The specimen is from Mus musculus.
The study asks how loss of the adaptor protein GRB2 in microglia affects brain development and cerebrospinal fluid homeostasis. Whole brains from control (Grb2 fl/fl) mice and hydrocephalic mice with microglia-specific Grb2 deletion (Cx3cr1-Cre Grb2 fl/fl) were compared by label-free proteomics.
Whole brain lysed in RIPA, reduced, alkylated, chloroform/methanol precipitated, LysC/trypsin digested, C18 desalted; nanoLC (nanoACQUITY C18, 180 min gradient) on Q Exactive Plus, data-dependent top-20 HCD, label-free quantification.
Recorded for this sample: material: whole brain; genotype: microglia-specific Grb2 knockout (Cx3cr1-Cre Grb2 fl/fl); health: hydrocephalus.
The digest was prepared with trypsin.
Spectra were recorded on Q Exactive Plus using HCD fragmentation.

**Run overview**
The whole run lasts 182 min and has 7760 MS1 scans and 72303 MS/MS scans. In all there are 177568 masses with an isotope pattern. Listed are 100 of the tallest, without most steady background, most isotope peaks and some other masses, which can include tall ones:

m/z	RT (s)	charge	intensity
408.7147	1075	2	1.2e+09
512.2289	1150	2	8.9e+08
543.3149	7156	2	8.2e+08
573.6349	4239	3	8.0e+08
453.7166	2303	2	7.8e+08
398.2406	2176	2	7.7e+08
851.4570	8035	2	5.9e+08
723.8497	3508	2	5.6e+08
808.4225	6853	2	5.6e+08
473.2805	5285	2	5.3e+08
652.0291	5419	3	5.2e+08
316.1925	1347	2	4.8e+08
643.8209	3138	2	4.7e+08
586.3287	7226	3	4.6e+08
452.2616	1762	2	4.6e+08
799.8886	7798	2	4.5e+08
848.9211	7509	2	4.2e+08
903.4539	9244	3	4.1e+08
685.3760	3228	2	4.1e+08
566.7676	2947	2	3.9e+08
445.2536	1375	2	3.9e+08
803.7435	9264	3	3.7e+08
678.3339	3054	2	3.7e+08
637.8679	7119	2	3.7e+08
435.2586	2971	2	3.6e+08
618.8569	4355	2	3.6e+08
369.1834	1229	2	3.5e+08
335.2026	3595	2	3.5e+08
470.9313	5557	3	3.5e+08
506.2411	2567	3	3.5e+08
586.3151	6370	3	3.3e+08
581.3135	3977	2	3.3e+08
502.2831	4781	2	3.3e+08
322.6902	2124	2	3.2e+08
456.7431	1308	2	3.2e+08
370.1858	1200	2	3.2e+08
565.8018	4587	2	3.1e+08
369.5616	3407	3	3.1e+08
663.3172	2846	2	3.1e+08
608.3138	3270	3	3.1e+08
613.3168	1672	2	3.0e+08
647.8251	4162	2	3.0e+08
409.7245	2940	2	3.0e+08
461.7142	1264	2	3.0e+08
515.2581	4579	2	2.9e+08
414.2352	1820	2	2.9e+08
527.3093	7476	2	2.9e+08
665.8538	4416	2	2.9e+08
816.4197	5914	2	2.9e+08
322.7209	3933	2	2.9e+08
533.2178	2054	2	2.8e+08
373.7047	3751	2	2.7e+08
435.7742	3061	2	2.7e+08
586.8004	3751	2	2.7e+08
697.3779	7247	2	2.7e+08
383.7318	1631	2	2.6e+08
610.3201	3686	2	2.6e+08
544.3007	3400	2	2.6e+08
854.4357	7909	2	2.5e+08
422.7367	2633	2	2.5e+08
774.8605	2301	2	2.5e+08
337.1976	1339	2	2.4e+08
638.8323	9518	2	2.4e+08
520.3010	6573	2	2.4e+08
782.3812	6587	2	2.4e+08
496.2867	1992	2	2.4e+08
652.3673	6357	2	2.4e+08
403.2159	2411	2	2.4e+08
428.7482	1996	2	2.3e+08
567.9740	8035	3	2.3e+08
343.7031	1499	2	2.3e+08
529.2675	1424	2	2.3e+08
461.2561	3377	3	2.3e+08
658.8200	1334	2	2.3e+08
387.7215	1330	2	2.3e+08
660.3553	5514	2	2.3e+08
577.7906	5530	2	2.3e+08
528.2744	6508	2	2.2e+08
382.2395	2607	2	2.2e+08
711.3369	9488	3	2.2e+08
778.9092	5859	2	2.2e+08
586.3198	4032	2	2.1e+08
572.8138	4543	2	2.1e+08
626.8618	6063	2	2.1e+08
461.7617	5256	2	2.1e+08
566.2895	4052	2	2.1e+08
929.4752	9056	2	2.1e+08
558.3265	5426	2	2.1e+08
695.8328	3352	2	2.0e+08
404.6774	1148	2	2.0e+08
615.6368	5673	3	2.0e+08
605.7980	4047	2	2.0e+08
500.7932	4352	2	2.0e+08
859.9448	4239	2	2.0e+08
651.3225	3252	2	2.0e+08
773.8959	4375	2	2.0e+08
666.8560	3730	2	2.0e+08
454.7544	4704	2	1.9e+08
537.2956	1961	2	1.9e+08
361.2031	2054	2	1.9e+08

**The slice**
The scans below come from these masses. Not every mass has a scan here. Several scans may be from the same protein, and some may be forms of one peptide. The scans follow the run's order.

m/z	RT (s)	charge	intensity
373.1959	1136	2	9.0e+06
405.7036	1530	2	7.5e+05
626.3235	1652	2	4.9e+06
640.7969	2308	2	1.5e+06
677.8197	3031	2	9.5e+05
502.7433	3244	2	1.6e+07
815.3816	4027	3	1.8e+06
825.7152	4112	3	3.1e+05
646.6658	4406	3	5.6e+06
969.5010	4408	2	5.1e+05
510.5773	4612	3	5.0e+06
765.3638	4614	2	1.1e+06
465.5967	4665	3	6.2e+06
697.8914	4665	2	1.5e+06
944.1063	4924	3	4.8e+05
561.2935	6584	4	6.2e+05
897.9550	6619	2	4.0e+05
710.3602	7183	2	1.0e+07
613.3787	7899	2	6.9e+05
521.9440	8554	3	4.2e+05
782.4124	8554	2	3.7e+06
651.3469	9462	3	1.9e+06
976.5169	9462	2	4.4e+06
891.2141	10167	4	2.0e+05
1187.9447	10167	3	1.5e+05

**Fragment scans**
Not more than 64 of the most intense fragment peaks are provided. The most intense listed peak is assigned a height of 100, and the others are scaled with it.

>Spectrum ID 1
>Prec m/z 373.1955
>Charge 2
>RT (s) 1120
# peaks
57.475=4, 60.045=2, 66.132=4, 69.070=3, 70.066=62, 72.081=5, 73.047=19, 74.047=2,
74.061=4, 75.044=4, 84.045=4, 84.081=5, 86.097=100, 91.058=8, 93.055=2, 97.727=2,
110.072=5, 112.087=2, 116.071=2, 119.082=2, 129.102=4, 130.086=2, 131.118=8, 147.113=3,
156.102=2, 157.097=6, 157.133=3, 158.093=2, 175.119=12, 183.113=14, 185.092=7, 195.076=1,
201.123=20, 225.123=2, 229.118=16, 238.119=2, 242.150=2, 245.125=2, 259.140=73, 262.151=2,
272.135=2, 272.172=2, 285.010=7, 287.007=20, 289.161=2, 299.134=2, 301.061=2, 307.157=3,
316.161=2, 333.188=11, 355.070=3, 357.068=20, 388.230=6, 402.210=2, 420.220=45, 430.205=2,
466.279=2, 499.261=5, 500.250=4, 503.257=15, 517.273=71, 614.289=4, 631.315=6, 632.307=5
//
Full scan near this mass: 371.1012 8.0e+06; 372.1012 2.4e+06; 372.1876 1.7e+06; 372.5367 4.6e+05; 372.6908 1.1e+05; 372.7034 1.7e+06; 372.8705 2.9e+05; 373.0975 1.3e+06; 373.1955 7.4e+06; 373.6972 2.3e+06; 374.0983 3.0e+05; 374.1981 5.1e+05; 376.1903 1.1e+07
Interpreted peaks:
175.119	y1 +R
262.151	y2 +S
333.188	y3 +A
420.220	y4 +S
517.273	y5 +P
259.140	y5 2+
229.118	b2 +ID
158.093	y1-NH3
245.125	y2-NH3
316.161	y3-NH3
402.210	y4-H2O
499.261	y5-H2O
500.250	y5-NH3
614.289	y6-H2O
201.123	a2
157.097	int PS-CO
185.092	int PS
60.045	imm. S
70.066	imm. P
86.097	imm. L/I
112.087	imm. R-NH3
Potential peptides:
1. IDPSASR | secure
Source protein: Dual specificity mitogen-activated protein kinase kinase 4 (Map2k4, P47809)

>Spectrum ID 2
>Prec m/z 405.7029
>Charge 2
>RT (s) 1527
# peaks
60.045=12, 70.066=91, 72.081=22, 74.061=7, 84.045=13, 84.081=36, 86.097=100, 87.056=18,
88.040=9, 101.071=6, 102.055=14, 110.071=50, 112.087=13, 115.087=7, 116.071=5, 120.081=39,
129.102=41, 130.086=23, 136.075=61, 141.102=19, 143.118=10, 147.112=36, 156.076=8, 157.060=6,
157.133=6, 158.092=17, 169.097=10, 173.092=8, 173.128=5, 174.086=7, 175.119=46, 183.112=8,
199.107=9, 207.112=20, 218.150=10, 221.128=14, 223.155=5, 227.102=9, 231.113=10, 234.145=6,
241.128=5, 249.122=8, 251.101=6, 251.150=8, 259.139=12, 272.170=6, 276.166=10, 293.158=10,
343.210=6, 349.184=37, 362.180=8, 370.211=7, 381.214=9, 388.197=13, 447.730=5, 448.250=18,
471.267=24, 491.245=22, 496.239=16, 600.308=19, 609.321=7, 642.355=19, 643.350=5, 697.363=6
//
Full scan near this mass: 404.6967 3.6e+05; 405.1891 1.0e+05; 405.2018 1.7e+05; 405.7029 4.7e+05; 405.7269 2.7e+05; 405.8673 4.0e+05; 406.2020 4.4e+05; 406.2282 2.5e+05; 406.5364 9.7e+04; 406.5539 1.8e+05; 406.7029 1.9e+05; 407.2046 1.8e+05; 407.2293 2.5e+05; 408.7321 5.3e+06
Interpreted peaks:
147.112	y1 +K
218.150	y2 +A
381.214	y3 +Y
496.239	y4 +D
609.321	y5 +L
129.102	y1-H2O
130.086	y1-NH3
87.056	a1
174.086	a2
60.045	imm. S
84.081	imm. K-NH3
86.097	imm. L/I
88.040	imm. D
136.075	imm. Y
Potential peptides:
1. NSLDYAK | secure
Source protein: Ras-specific guanine nucleotide-releasing factor 1 (Rasgrf1, P27671)

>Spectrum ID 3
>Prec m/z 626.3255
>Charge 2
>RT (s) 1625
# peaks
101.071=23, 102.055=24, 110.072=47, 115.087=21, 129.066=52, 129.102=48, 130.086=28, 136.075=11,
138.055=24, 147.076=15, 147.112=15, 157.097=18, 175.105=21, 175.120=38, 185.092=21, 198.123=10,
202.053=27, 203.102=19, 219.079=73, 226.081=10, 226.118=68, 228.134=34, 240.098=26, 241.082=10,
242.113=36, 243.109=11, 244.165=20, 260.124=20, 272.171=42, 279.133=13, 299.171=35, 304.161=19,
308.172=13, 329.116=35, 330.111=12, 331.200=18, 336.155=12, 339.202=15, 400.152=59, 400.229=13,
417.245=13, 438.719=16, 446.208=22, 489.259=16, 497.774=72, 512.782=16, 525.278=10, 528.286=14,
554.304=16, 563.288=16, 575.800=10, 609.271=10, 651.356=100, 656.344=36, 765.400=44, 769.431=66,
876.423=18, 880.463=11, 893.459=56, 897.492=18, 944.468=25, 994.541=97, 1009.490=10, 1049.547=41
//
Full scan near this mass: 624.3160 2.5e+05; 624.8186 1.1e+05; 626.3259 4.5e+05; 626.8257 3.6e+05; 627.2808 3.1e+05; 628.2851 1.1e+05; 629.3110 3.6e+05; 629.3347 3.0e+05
Interpreted peaks:
175.120	y1 +R
304.161	y2 +E
417.245	y3 +I
554.304	y4 +H
651.356	y5 +P
765.400	y6 +N
893.459	y7 +Q
1049.547	y9 +GV
525.278	y9 2+
575.800	y10 2+ +T
203.102	b2 +TT
260.124	b3 +G
876.423	y7-NH3
438.719	y7-NH3 2+
185.092	b2-H2O
242.113	b3-H2O
175.105	a2
101.071	imm. Q
102.055	imm. E
110.072	imm. H
Potential peptides:
1. TTGVQNPHIER | secure
Source protein: Dual specificity mitogen-activated protein kinase kinase 4 (Map2k4, P47809)

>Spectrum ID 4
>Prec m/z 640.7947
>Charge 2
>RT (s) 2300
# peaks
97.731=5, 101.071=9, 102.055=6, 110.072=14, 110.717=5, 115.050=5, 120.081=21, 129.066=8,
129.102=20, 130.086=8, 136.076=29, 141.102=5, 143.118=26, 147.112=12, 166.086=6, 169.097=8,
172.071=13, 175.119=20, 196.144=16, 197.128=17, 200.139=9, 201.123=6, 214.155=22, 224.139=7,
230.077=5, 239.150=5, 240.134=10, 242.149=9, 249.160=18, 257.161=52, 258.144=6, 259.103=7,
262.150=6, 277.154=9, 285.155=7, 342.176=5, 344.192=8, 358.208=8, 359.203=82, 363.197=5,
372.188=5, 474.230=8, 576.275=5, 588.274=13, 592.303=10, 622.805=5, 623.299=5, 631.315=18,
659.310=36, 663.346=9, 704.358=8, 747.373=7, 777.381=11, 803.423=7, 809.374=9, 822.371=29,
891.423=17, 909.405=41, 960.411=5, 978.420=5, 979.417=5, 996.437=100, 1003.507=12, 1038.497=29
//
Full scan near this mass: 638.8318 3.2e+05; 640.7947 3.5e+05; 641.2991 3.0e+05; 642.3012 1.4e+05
Interpreted peaks:
175.119	y1 +R
262.150	y2 +S
359.203	y3 +P
474.230	y4 +D
588.274	y5 +N
659.310	y6 +A
822.371	y7 +Y
909.405	y8 +S
996.437	y9 +S
115.050	b2 +GG
172.071	b3 +G
285.155	b4 +I
372.188	b5 +S
342.176	y3-NH3
978.420	y9-H2O
979.417	y9-NH3
257.161	a4
344.192	a5
201.123	int IS
230.077	int ND
240.134	int GIS-H2O
258.144	int GIS
136.076	imm. Y
Potential peptides:
1. GGGISSYANDPSR | secure
Source protein: Ectonucleoside triphosphate diphosphohydrolase 2 (Entpd2, O55026)

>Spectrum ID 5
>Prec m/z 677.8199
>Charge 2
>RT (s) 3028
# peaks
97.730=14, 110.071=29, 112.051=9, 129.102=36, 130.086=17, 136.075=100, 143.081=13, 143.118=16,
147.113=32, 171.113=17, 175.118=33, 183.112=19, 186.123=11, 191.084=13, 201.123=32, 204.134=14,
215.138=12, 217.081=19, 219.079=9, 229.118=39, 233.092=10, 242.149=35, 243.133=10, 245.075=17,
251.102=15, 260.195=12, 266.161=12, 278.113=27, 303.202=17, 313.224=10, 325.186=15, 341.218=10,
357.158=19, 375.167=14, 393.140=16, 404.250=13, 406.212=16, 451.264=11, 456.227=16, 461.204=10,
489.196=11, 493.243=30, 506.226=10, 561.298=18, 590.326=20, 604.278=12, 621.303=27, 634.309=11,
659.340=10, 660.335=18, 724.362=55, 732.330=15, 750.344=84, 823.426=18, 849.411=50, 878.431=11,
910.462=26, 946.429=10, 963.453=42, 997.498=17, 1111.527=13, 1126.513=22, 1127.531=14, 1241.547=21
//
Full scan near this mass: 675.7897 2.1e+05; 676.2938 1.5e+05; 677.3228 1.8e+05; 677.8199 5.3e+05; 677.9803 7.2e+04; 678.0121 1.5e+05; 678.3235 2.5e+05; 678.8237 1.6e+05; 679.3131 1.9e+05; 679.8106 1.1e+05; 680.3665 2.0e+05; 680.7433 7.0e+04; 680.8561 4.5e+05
Interpreted peaks:
147.113	y1 +K
406.212	y3 +C[+57.0215]V
493.243	y4 +S
621.303	y5 +Q
750.344	y6 +E
849.411	y7 +V
963.453	y8 +N
1126.513	y9 +Y
1241.547	y10 +D
229.118	b2 +ID
506.226	b4 +YN
129.102	y1-H2O
130.086	y1-NH3
604.278	y5-NH3
732.330	y6-H2O
946.429	y8-NH3
489.196	b4-NH3
201.123	a2
278.113	int YN
393.140	int DYN
136.075	imm. Y
Potential peptides:
1. IDYNVEQSC[+57.0215]VK | secure
Source protein: Syntaxin-16 (Stx16, Q8BVI5)

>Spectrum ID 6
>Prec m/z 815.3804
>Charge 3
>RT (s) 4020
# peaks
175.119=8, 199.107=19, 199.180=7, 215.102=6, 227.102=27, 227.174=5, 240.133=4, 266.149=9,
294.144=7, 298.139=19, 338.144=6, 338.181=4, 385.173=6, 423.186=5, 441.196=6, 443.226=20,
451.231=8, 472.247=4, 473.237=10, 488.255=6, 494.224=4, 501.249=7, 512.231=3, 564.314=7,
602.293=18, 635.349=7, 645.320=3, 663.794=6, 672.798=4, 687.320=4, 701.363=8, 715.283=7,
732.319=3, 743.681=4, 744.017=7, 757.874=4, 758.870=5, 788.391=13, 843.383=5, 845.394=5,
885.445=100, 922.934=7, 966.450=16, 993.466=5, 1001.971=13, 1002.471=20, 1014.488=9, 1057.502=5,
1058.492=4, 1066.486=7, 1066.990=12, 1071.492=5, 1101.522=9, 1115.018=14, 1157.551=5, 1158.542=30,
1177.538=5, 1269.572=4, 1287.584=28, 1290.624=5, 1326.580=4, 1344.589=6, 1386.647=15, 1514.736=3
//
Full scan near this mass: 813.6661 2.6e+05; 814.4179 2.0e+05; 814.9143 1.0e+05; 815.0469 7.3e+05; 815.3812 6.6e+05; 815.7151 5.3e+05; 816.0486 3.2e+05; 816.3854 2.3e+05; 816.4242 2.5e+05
Interpreted peaks:
175.119	y1 +R
338.181	y2 +Y
501.249	y3 +Y
602.293	y4 +T
701.363	y5 +V
788.391	y6 +S
885.445	y7 +P
443.226	y7 2+
1014.488	y8 +E
1101.522	y9 +S
1158.542	y10 +G
1287.584	y11 +E
1386.647	y12 +V
1514.736	y13 +K
757.874	y13 2+
922.934	y17 2+
966.450	y18 2+ +S
1001.971	y19 2+ +A
1066.486	y20 2+ +E
1115.018	y21 2+ +P
743.681	y21 3+
1157.551	b12
993.466	y19-NH3 2+
1269.572	b13-NH3
1326.580	b14-NH3
663.794	b14-NH3 2+
199.107	int TP
227.102	int PE
298.139	int PEA
385.173	int PEAS
744.017	y21 3+ M+1
1002.471	y19 2+ M+1
1066.990	y20 2+ M+1
Potential peptides:
1. [+43.0058]-ATPEASGSGEKVEGSEPSVTYYR | probable
Source protein: Cytochrome b5 type B (Cyb5b, Q9CQX2)

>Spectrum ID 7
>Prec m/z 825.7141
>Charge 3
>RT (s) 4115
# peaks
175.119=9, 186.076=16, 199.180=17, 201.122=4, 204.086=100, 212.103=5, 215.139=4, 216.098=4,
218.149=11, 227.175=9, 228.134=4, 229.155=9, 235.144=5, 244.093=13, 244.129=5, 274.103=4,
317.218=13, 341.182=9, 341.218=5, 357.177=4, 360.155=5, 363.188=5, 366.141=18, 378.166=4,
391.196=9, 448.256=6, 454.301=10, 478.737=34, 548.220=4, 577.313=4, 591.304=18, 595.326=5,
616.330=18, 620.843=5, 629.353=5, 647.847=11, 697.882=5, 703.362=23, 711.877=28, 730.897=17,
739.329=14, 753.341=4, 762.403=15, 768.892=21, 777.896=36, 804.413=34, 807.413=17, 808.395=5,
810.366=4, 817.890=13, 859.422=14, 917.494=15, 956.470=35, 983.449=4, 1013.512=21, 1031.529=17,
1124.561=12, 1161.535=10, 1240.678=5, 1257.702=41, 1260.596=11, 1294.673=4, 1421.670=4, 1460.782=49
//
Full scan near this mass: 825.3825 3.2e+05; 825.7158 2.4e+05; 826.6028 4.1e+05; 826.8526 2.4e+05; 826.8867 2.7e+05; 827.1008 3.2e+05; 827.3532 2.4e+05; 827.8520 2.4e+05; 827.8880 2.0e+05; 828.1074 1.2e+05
Interpreted peaks:
218.149	y2 +AK
616.330	y6
703.362	y7 +S
804.413	y8 +T
917.494	y9 +L
1031.529	y10 +N
227.175	b2 +LL
341.218	b3 +N
454.301	b4 +L
201.122	y2-NH3
199.180	a2
186.076	ox HexNAc-H2O
204.086	ox HexNAc
366.141	ox HexHexNAc
629.353	Y0 2+
730.897	Y1 2+
1257.702	Y0
1460.782	Y1
215.139	int LT
228.134	int LN
244.129	int ATA
Potential peptides:
1. LLN[+1216.4229]LTSPEATAK with an M+1 precursor | probable
Source protein: Ectonucleoside triphosphate diphosphohydrolase 2 (Entpd2, O55026)

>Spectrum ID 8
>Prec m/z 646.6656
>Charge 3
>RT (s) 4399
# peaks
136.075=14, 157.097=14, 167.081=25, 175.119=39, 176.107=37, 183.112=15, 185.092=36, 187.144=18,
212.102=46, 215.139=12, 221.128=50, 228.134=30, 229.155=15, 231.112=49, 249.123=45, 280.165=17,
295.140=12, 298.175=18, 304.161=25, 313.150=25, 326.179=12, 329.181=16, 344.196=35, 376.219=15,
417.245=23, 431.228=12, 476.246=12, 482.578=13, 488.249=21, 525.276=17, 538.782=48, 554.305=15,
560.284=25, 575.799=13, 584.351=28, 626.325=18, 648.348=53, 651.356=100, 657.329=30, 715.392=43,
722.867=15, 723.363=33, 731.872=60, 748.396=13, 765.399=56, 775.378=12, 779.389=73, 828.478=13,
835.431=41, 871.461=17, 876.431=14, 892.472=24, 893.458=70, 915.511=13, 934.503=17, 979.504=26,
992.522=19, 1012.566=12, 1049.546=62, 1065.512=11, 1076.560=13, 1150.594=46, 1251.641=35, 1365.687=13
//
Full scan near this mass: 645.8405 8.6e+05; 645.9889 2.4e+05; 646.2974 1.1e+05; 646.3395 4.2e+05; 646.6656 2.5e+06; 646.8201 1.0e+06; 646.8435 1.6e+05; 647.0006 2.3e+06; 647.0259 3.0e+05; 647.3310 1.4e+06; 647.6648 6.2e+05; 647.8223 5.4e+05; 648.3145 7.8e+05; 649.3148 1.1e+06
Relative to scan 3, the neutral mass is about 686.34 Da heavier. Shared peaks include that scan's y3, y4, y5, y6, y7, y9, y9 2+ and y10 2+.
Interpreted peaks:
175.119	y1 +R
304.161	y2 +E
417.245	y3 +I
554.305	y4 +H
651.356	y5 +P
326.179	y5 2+
765.399	y6 +N
893.458	y7 +Q
992.522	y8 +V
1049.546	y9 +G
525.276	y9 2+
1150.594	y10 +T
575.799	y10 2+
1251.641	y11 +T
626.325	y11 2+
1365.687	y12 +N
731.872	y13 2+ +P
249.123	b2 +FT
476.246	b4 +LN
876.431	y7-NH3
488.249	y8-NH3 2+
722.867	y13-H2O 2+
723.363	y13-NH3 2+
231.112	b2-H2O
344.196	b3-H2O
221.128	a2
157.097	int GV
187.144	int TL-CO
212.102	int NP
215.139	int TL
295.140	int PNT-H2O
313.150	int PNT
329.181	int TLN
Potential peptides:
1. FTLNPNTTGVQNPHIER | secure
Source protein: Dual specificity mitogen-activated protein kinase kinase 4 (Map2k4, P47809)
Likely also present: LGGEVSC[+57.0215]LVAGTK (2+), giving b3 228.134, y4 376.219, y7 748.396, y8 835.431, y9 934.503

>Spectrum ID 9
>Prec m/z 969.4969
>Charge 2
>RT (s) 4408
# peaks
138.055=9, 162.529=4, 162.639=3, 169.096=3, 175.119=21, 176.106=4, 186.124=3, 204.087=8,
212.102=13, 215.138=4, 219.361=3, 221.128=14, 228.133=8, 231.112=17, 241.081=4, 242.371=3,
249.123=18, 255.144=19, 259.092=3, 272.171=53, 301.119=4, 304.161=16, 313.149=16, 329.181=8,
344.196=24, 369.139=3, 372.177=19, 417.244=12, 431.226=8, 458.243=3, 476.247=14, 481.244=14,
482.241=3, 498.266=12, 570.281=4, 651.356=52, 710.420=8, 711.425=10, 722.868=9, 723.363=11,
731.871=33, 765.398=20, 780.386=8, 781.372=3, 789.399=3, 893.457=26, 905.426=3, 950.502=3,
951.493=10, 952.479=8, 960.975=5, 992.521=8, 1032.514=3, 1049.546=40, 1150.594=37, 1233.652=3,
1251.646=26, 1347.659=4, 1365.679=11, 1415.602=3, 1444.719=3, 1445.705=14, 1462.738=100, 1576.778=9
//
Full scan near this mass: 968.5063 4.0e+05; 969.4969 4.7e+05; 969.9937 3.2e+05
The same neutral mass as scan 8, at another charge and at about the same time. Recurring here: that scan's y6, y7, y8, y9, y10, y11, y12 and y13 2+.
Interpreted peaks:
175.119	y1 +R
304.161	y2 +E
417.244	y3 +I
651.356	y5 +PH
765.398	y6 +N
893.457	y7 +Q
992.521	y8 +V
1049.546	y9 +G
1150.594	y10 +T
1251.646	y11 +T
1365.679	y12 +N
1462.738	y13 +P
731.871	y13 2+
1576.778	y14 +N
249.123	b2 +FT
476.247	b4 +LN
1032.514	y9-NH3
1444.719	y13-H2O
1445.705	y13-NH3
722.868	y13-H2O 2+
723.363	y13-NH3 2+
780.386	y14-NH3 2+
231.112	b2-H2O
344.196	b3-H2O
458.243	b4-H2O
221.128	a2
960.975	parent-NH3 2+
212.102	int NP
215.138	int TL
228.133	int LN
313.149	int PNT
329.181	int TLN
Potential peptides:
1. FTLNPNTTGVQNPHIER | secure
Source protein: Dual specificity mitogen-activated protein kinase kinase 4 (Map2k4, P47809)

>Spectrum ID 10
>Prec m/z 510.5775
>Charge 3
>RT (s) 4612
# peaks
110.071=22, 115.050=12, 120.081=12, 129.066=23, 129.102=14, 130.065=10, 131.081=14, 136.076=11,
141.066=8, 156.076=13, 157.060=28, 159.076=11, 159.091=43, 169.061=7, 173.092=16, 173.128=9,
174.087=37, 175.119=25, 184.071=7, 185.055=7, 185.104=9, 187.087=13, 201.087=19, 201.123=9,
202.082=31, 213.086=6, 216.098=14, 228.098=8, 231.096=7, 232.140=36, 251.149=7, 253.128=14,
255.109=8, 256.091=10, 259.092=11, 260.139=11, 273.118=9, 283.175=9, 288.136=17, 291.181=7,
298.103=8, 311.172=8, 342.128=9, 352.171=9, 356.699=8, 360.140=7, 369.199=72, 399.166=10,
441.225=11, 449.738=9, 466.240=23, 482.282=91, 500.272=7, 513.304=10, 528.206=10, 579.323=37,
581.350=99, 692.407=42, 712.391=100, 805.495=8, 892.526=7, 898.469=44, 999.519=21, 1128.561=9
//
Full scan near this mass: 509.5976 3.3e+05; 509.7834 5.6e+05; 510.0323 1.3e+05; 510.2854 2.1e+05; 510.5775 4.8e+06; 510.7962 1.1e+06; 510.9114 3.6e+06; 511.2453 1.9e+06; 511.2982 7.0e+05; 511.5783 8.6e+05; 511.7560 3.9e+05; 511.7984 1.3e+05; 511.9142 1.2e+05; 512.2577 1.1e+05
Interpreted peaks:
175.119	y1 +R
232.140	y2 +G
369.199	y3 +H
185.104	y3 2+
482.282	y4 +I
581.350	y5 +V
291.181	y5 2+
712.391	y6 +M
356.699	y6 2+
898.469	y7 +W
449.738	y7 2+
999.519	y8 +T
1128.561	y9 +E
202.082	b2 +NS
273.118	b3 +A
352.171	y3-NH3
441.225	y7-NH3 2+
184.071	b2-H2O
185.055	b2-NH3
255.109	b3-H2O
256.091	b3-NH3
174.087	a2
131.081	int SA-CO
141.066	int SA-H2O
159.076	int SA
173.092	int AE-CO
201.087	int AE
213.086	int ET-H2O
231.096	int ET
251.149	int IH
259.092	int EE
260.139	int TW-CO
288.136	int TW
342.128	int EET-H2O
360.140	int EET
110.071	imm. H
159.091	imm. W
Potential peptides:
1. NSAEETWMVIHGR | secure
Source protein: Cytochrome b5 type B (Cyb5b, Q9CQX2)

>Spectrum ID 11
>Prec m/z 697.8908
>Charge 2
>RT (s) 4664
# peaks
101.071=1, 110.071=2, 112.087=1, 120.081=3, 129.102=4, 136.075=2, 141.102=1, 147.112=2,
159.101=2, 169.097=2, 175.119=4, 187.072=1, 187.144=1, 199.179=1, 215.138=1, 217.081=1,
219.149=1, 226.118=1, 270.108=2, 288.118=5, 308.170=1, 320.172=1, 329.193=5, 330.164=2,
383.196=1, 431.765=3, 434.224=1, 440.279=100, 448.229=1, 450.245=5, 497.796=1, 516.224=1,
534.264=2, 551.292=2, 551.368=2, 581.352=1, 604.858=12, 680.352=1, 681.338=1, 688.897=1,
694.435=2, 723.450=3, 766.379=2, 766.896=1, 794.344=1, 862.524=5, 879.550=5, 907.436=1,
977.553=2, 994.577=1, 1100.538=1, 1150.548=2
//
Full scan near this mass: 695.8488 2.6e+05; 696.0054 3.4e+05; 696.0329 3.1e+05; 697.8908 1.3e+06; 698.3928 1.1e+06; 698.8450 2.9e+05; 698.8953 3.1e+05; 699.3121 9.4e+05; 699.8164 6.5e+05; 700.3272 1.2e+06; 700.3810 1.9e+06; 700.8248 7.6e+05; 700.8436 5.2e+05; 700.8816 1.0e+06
Interpreted peaks:
175.119	y1 +R
329.193	y3 +PG
879.550	y8
440.279	y8 2+
994.577	y9 +D
497.796	y9 2+
604.858	y11 2+ +TL
187.072	b2 +AD
288.118	b3 +T
516.224	b5 +LD
581.352	y5-NH3
694.435	y6-NH3
862.524	y8-NH3
431.765	y8-NH3 2+
977.553	y9-NH3
270.108	b3-H2O
383.196	b4-H2O
141.102	int PA-CO
169.097	int PA
187.144	int TL-CO
215.138	int TL
217.081	int DT
330.164	int DTL
551.368	int PALLR
112.087	imm. R-NH3
Potential peptides:
1. ADTLDPALLRPGR | secure
Source protein: 26S proteasome regulatory subunit 6B (Psmc4, P54775)

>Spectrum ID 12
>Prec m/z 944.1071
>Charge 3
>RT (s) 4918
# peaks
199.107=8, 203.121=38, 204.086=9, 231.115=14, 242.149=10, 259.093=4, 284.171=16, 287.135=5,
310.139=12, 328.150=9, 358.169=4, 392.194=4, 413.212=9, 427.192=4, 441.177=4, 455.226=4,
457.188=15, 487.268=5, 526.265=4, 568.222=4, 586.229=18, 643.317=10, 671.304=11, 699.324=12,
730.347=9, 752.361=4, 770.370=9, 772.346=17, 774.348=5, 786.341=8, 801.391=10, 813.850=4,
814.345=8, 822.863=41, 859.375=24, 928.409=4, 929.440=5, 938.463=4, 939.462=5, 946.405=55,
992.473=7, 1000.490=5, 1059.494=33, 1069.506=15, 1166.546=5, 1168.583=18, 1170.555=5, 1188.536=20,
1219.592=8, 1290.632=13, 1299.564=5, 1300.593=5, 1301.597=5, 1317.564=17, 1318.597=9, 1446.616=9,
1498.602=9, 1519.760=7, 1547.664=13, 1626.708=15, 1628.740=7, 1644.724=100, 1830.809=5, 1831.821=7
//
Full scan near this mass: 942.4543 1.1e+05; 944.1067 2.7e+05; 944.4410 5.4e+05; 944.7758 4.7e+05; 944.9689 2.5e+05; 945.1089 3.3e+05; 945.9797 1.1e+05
Interpreted peaks:
284.171	y2 +HK
413.212	y3 +E
671.304	y5 +EE
772.346	y6 +T
859.375	y7 +S
946.405	y8 +S
1059.494	y9 +L
1188.536	y10 +E
1317.564	y11 +E
1446.616	y12 +E
1547.664	y13 +T
1644.724	y14 +P
822.863	y14 2+
1830.809	y16 +SV
1300.593	y25 2+
231.115	b2 +MV
643.317	b7
730.347	b8 +S
801.391	b9 +A
929.440	b10 +Q
1000.490	b11 +A
928.409	y8-H2O
1299.564	y11-H2O
1626.708	y14-H2O
813.850	y14-H2O 2+
814.345	y14-NH3 2+
1069.506	b12-H2O
1168.583	b13-H2O
203.121	a2
199.107	int PT
242.149	int LQ
259.093	int EE
287.135	int QSA
310.139	int PTE-H2O
328.150	int PTE
358.169	int SAQA
457.188	int PTEE
586.229	int PTEEE
1831.821	y16 M+1
Potential peptides:
1. MVGGGLQSAQASVPTEEELSSTEEEHK | secure
Source protein: Tyrosine-protein phosphatase non-receptor type 1 (Ptpn1, P35821)

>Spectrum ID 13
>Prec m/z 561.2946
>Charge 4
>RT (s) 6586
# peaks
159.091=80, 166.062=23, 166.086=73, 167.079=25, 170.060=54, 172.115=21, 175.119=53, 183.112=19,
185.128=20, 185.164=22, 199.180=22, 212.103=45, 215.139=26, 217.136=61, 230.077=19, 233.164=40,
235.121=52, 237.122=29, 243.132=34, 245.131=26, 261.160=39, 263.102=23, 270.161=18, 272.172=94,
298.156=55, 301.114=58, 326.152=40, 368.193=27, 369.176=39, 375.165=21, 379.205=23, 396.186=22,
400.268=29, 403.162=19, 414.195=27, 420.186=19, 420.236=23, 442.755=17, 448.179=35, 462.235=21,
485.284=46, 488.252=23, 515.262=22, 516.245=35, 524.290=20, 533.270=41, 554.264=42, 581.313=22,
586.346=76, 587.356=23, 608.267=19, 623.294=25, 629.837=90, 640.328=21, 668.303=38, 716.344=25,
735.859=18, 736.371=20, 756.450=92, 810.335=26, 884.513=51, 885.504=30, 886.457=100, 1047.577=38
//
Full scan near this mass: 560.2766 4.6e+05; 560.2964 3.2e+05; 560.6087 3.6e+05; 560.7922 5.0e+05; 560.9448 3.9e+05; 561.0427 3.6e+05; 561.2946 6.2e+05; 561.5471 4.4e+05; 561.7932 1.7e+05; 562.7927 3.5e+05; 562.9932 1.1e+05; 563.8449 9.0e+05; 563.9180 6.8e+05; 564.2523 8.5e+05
Interpreted peaks: nothing assigned
Potential peptides: no peptide assigned

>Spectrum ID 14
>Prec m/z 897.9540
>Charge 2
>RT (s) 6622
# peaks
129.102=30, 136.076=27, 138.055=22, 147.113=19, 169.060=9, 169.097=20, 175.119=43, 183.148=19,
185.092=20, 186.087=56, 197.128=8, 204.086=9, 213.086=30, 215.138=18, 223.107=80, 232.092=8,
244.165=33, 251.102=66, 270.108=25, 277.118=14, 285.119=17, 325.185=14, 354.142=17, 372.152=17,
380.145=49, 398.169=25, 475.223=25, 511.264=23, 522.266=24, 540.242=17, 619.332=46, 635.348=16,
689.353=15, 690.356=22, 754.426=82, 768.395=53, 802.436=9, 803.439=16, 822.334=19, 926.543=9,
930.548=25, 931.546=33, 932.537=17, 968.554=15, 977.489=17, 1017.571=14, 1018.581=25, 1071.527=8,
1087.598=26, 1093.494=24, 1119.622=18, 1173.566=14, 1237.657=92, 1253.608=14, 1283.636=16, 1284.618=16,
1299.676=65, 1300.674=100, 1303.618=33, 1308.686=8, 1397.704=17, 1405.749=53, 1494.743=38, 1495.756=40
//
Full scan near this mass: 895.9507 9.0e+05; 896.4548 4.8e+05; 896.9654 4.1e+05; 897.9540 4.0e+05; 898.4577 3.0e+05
Interpreted peaks:
147.113	y1 +K
244.165	y2 +P
754.426	y6
968.554	y8 +TL
1237.657	y11 +PGD
619.332	y11 2+
1308.686	y12 +A
1405.749	y13 +P
232.092	b3 +SGS
129.102	y1-H2O
285.119	b4-H2O
372.152	b5-H2O
540.242	b7-H2O
270.108	int PGD
325.185	int NLP
511.264	int LPWN
Potential peptides:
1. SGSASPAPGDTLPWNLPK | probable
Source protein: Dystonin (Dst, S4R1P5)

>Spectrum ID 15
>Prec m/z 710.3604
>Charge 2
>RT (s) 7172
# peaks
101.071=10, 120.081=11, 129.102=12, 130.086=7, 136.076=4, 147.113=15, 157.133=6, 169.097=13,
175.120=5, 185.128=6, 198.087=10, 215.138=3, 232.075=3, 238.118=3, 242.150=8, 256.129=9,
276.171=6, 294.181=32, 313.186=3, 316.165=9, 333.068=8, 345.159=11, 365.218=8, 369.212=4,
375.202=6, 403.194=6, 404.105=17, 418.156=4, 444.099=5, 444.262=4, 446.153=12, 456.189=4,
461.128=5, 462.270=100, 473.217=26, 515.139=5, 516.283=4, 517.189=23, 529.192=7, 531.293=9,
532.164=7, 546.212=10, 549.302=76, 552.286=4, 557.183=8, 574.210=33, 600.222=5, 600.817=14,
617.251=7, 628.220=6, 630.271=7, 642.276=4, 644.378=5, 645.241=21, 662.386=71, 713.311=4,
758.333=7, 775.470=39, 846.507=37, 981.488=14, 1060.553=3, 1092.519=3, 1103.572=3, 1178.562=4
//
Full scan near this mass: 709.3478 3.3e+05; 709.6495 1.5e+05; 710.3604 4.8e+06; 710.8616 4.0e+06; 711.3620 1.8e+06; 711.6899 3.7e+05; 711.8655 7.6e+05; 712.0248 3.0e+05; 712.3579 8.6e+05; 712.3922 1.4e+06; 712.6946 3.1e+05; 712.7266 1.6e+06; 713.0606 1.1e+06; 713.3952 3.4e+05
Interpreted peaks: nothing assigned
Potential peptides: no peptide assigned

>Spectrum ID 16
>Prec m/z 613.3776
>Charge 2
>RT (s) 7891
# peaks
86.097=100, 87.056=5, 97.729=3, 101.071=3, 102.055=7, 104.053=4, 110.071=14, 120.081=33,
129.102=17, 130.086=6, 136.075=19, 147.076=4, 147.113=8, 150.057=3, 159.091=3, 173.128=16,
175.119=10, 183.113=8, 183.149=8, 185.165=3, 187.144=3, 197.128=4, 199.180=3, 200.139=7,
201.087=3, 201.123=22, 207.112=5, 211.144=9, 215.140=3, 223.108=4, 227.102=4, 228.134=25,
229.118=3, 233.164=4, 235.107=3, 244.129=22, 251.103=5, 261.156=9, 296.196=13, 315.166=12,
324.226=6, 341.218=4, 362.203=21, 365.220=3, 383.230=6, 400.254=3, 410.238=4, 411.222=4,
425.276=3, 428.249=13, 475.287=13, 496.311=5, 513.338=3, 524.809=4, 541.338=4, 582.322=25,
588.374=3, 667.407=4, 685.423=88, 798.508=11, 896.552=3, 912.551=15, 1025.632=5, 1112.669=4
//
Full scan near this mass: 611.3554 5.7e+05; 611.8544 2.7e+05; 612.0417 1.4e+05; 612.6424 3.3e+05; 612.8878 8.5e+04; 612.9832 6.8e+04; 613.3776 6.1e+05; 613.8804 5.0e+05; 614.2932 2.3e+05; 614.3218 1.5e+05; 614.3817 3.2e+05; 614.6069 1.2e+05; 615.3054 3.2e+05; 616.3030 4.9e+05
Interpreted peaks:
147.113	y1 +K
261.156	y3 +GG
362.203	y4 +T
475.287	y5 +I
588.374	y6 +I
685.423	y7 +P
798.508	y8 +I
912.551	y9 +N
1025.632	y10 +L
1112.669	y11 +S
201.123	b2 +LS
428.249	b4 +LN
541.338	b5 +I
129.102	y1-H2O
130.086	y1-NH3
244.129	y3-NH3
667.407	y7-H2O
183.113	b2-H2O
296.196	b3-H2O
410.238	b4-H2O
411.222	b4-NH3
173.128	a2
400.254	a4
513.338	a5
183.149	int IP-CO
187.144	int IT-CO
197.128	int IT-H2O
200.139	int LN-CO
211.144	int IP
215.140	int IT
228.134	int LN
315.166	int SLN
324.226	int IPI
341.218	int LNI
425.276	int PIIT
86.097	imm. L/I
87.056	imm. N
Potential peptides:
1. LSLNIPIITGGK | secure
Source protein: Ras-specific guanine nucleotide-releasing factor 1 (Rasgrf1, P27671)

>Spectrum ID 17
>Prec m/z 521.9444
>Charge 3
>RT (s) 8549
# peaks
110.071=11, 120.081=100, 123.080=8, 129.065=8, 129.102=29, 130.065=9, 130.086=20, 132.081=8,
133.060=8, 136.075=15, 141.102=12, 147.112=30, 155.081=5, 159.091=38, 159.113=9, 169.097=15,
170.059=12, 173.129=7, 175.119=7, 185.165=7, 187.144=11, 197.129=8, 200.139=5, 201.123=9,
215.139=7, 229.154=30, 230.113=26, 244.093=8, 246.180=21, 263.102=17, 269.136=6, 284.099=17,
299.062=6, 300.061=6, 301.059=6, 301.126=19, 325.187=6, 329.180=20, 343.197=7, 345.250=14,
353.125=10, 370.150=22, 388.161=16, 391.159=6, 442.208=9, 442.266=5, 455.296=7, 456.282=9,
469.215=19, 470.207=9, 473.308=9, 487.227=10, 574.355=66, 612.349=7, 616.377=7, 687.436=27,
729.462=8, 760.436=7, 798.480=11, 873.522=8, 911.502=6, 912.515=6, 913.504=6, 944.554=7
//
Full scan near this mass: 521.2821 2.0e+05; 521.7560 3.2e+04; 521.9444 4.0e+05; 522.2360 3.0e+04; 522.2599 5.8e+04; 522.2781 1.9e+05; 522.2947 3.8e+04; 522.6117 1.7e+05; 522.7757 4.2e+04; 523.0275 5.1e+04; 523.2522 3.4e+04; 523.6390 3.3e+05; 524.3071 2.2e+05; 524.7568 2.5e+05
Interpreted peaks:
147.112	y1 +K
246.180	y2 +V
345.250	y3 +V
173.129	y3 2+
473.308	y4 +Q
574.355	y5 +T
687.436	y6 +L
301.126	b2 +WN
388.161	b3 +S
487.227	b4 +V
129.102	y1-H2O
130.086	y1-NH3
229.154	y2-NH3
455.296	y4-H2O
456.282	y4-NH3
798.480	y7-NH3
912.515	y8-H2O
913.504	y8-NH3
284.099	b2-NH3
370.150	b3-H2O
469.215	b4-H2O
470.207	b4-NH3
187.144	int LT-CO
197.129	int LT-H2O
215.139	int LT
230.113	int TQ
244.093	int DQ
263.102	int FD
325.187	int QLT-H2O
329.180	int TQV
343.197	int QLT
391.159	int FDQ
442.266	int LTQV
120.081	imm. F
159.091	imm. W
Potential peptides:
1. WNSVFDQLTQVVK | secure
Source protein: Dual specificity mitogen-activated protein kinase kinase 4 (Map2k4, P47809)

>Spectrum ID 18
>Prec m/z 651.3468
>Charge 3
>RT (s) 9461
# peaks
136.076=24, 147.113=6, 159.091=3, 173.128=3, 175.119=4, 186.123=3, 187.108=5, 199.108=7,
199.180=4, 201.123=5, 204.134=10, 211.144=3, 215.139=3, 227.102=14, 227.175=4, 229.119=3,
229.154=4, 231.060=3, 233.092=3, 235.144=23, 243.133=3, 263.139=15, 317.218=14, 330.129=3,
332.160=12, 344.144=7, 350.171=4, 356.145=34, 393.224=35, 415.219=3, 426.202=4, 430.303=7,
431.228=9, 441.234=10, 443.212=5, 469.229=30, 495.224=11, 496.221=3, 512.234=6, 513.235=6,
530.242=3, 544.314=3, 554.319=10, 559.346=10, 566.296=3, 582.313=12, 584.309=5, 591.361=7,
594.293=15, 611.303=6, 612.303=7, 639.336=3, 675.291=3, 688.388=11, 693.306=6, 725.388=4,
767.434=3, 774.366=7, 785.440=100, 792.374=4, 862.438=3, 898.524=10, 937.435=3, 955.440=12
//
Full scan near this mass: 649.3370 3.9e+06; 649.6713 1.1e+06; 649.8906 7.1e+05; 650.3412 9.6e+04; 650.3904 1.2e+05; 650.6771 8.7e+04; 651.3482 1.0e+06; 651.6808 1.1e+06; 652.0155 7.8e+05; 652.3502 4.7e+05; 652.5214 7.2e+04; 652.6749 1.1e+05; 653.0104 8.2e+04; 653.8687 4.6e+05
Interpreted peaks:
147.113	y1 +K
204.134	y2 +G
317.218	y3 +L
430.303	y4 +I
559.346	y5 +E
688.388	y6 +E
785.440	y7 +P
393.224	y7 2+
898.524	y8 +I
263.139	b2 +YV
426.202	b3 +Y
513.235	b4 +S
612.303	b5 +V
725.388	b6 +L
955.440	b8 +DD
186.123	y2-H2O
187.108	y2-NH3
767.434	y7-H2O
495.224	b4-H2O
594.293	b5-H2O
937.435	b8-H2O
235.144	a2
584.309	a5
199.108	int PE-CO
199.180	int IL-CO
201.123	int LD-CO
211.144	int IP
215.139	int EI-CO
227.102	int PE
227.175	int IL
229.119	int LD
231.060	int DD
243.133	int EI
330.129	int DDV
332.160	int VYS-H2O
344.144	int LDD
350.171	int VYS
356.145	int PEE
415.219	int SVLD
443.212	int VLDD
469.229	int IPEE
582.313	int PEEIL
639.336	int PEEILG
136.076	imm. Y
Potential peptides:
1. YVYSVLDDVIPEEILGK | secure
Source protein: Dual specificity mitogen-activated protein kinase kinase 4 (Map2k4, P47809)

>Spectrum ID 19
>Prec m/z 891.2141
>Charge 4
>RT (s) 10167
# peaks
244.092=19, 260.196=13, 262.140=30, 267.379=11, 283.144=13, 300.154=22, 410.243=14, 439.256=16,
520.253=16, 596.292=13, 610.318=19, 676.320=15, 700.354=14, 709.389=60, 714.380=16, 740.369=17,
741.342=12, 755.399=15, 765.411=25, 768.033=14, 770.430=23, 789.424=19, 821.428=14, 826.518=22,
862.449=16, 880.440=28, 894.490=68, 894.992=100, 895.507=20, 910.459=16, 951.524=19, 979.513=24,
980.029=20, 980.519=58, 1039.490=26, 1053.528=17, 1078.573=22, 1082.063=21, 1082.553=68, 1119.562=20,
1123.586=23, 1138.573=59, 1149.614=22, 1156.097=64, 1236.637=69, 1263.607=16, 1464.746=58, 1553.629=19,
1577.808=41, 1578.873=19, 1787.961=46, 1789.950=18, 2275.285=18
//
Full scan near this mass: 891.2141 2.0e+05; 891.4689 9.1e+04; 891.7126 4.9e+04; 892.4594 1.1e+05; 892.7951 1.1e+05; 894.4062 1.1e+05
Interpreted peaks:
262.140	y2 +DK
765.411	y6
880.440	y7 +D
979.513	y8 +V
1078.573	y9 +V
1149.614	y10 +A
1236.637	y11 +S
1464.746	y13 +DI
789.424	y14 2+ +L
1787.961	y16 +PL
894.490	y16 2+
951.524	y17 2+ +N
980.029	y18 2+ +G
1053.528	y19 2+ +M[+15.9949]
1082.063	y20 2+ +G
300.154	b3 +VEA
709.389	b7
1039.490	b10 +SEN
1138.573	b11 +V
610.318	y11-NH3 2+
244.092	int EN
410.243	int PQAL
439.256	int PLLD
894.992	y16 2+ M+1
980.519	y8 M+1
Potential peptides:
1. VEAPQALSENVLFGM[+15.9949]GNPLLDISAVVDKDFLDK with an M+1 precursor | probable
2. VEAPQALSENVLFGM[+15.9949]GN[+0.9840]PLLDISAVVDKDFLDK | outside chance
The extra dalton could be deamidation or an isotope peak.
Source protein: Adenosine kinase (Adk, P55264)

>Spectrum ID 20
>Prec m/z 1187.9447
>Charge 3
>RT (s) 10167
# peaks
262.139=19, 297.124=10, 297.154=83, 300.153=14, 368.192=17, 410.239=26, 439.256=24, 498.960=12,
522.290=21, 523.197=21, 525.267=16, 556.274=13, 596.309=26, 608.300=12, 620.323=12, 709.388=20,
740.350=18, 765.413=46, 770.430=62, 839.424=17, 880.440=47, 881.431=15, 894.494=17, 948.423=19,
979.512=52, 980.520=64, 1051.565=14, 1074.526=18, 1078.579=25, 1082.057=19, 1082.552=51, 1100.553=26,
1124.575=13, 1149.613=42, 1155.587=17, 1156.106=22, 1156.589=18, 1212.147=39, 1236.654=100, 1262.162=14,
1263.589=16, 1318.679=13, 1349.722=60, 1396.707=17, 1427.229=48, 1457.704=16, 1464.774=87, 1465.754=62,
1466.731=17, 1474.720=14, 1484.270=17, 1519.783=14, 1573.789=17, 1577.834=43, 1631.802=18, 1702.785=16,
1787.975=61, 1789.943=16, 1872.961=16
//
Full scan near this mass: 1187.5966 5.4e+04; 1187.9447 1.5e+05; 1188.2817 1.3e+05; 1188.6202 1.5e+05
Interpreted peaks:
262.139	y2 +DK
522.290	y4 +FL
765.413	y6 +KD
880.440	y7 +D
979.512	y8 +V
1078.579	y9 +V
1149.613	y10 +A
1236.654	y11 +S
1349.722	y12 +I
1464.774	y13 +D
1577.834	y14 +L
1787.975	y16 +PL
894.494	y16 2+
1082.057	y20 2+
1155.587	y21 2+ +F
1212.147	y22 2+ +L
1318.679	y24 2+ +NV
300.153	b3 +VEA
525.267	b5 +PQ
596.309	b6 +A
709.388	b7 +L
1573.789	y29-H2O 2+
297.154	int APQ
368.192	int APQA
410.239	int PQAL
439.256	int PLLD
980.520	y8 M+1
1082.552	y20 2+ M+1
Potential peptides:
1. VEAPQALSENVLFGM[+15.9949]GNPLLDISAVVDKDFLDK with an M+1 precursor | probable
2. VEAPQALSEN[+0.9840]VLFGM[+15.9949]GNPLLDISAVVDKDFLDK | outside chance
The extra dalton could be deamidation or an isotope peak.
Source protein: Adenosine kinase (Adk, P55264)

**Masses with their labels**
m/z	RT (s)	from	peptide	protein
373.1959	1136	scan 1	IDPSASR	Map2k4
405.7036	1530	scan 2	NSLDYAK	Rasgrf1
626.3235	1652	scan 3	TTGVQNPHIER	Map2k4
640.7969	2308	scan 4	GGGISSYANDPSR	Entpd2
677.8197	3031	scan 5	IDYNVEQSC[+57.0215]VK	Stx16
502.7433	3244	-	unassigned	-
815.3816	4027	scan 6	[+43.0058]-ATPEASGSGEKVEGSEPSVTYYR	Cyb5b
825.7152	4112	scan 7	LLN[+1216.4229]LTSPEATAK with an M+1 precursor	Entpd2
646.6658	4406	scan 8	FTLNPNTTGVQNPHIER	Map2k4
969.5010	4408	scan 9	FTLNPNTTGVQNPHIER	Map2k4
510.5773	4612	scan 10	NSAEETWMVIHGR	Cyb5b
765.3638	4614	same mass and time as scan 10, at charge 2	NSAEETWMVIHGR	Cyb5b
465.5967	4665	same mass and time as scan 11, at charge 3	ADTLDPALLRPGR	Psmc4
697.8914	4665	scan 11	ADTLDPALLRPGR	Psmc4
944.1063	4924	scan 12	MVGGGLQSAQASVPTEEELSSTEEEHK	Ptpn1
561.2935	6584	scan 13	unassigned	-
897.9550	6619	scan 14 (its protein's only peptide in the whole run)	SGSASPAPGDTLPWNLPK	Dst (rests on one peptide)
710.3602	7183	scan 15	unassigned	-
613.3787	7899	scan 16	LSLNIPIITGGK	Rasgrf1
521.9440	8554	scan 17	WNSVFDQLTQVVK	Map2k4
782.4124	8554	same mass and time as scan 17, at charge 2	WNSVFDQLTQVVK	Map2k4
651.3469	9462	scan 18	YVYSVLDDVIPEEILGK	Map2k4
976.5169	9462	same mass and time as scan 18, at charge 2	YVYSVLDDVIPEEILGK	Map2k4
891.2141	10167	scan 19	VEAPQALSENVLFGM[+15.9949]GNPLLDISAVVDKDFLDK with an M+1 precursor	Adk
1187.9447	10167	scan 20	VEAPQALSENVLFGM[+15.9949]GNPLLDISAVVDKDFLDK with an M+1 precursor	Adk

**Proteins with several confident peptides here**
- Scans 1, 3, 8, 9, 17 and 18: 5 peptides of Dual specificity mitogen-activated protein kinase kinase 4 (Map2k4, P47809). These scans cover residues 57-73, 189-205, 273-279 and 308-320 of its 397 residues.
- Scans 2 and 16: 2 peptides of Ras-specific guanine nucleotide-releasing factor 1 (Rasgrf1, P27671). These scans cover residues 411-417 and 744-755 of its 1262 residues.
- Scans 4 and 7: 2 peptides of Ectonucleoside triphosphate diphosphohydrolase 2 (Entpd2, O55026). These scans cover residues 79-91 and 127-138 of its 495 residues.
- Scans 6 and 10: 2 peptides of Cytochrome b5 type B (Cyb5b, Q9CQX2). These scans cover residues 2-24 and 32-44 of its 146 residues.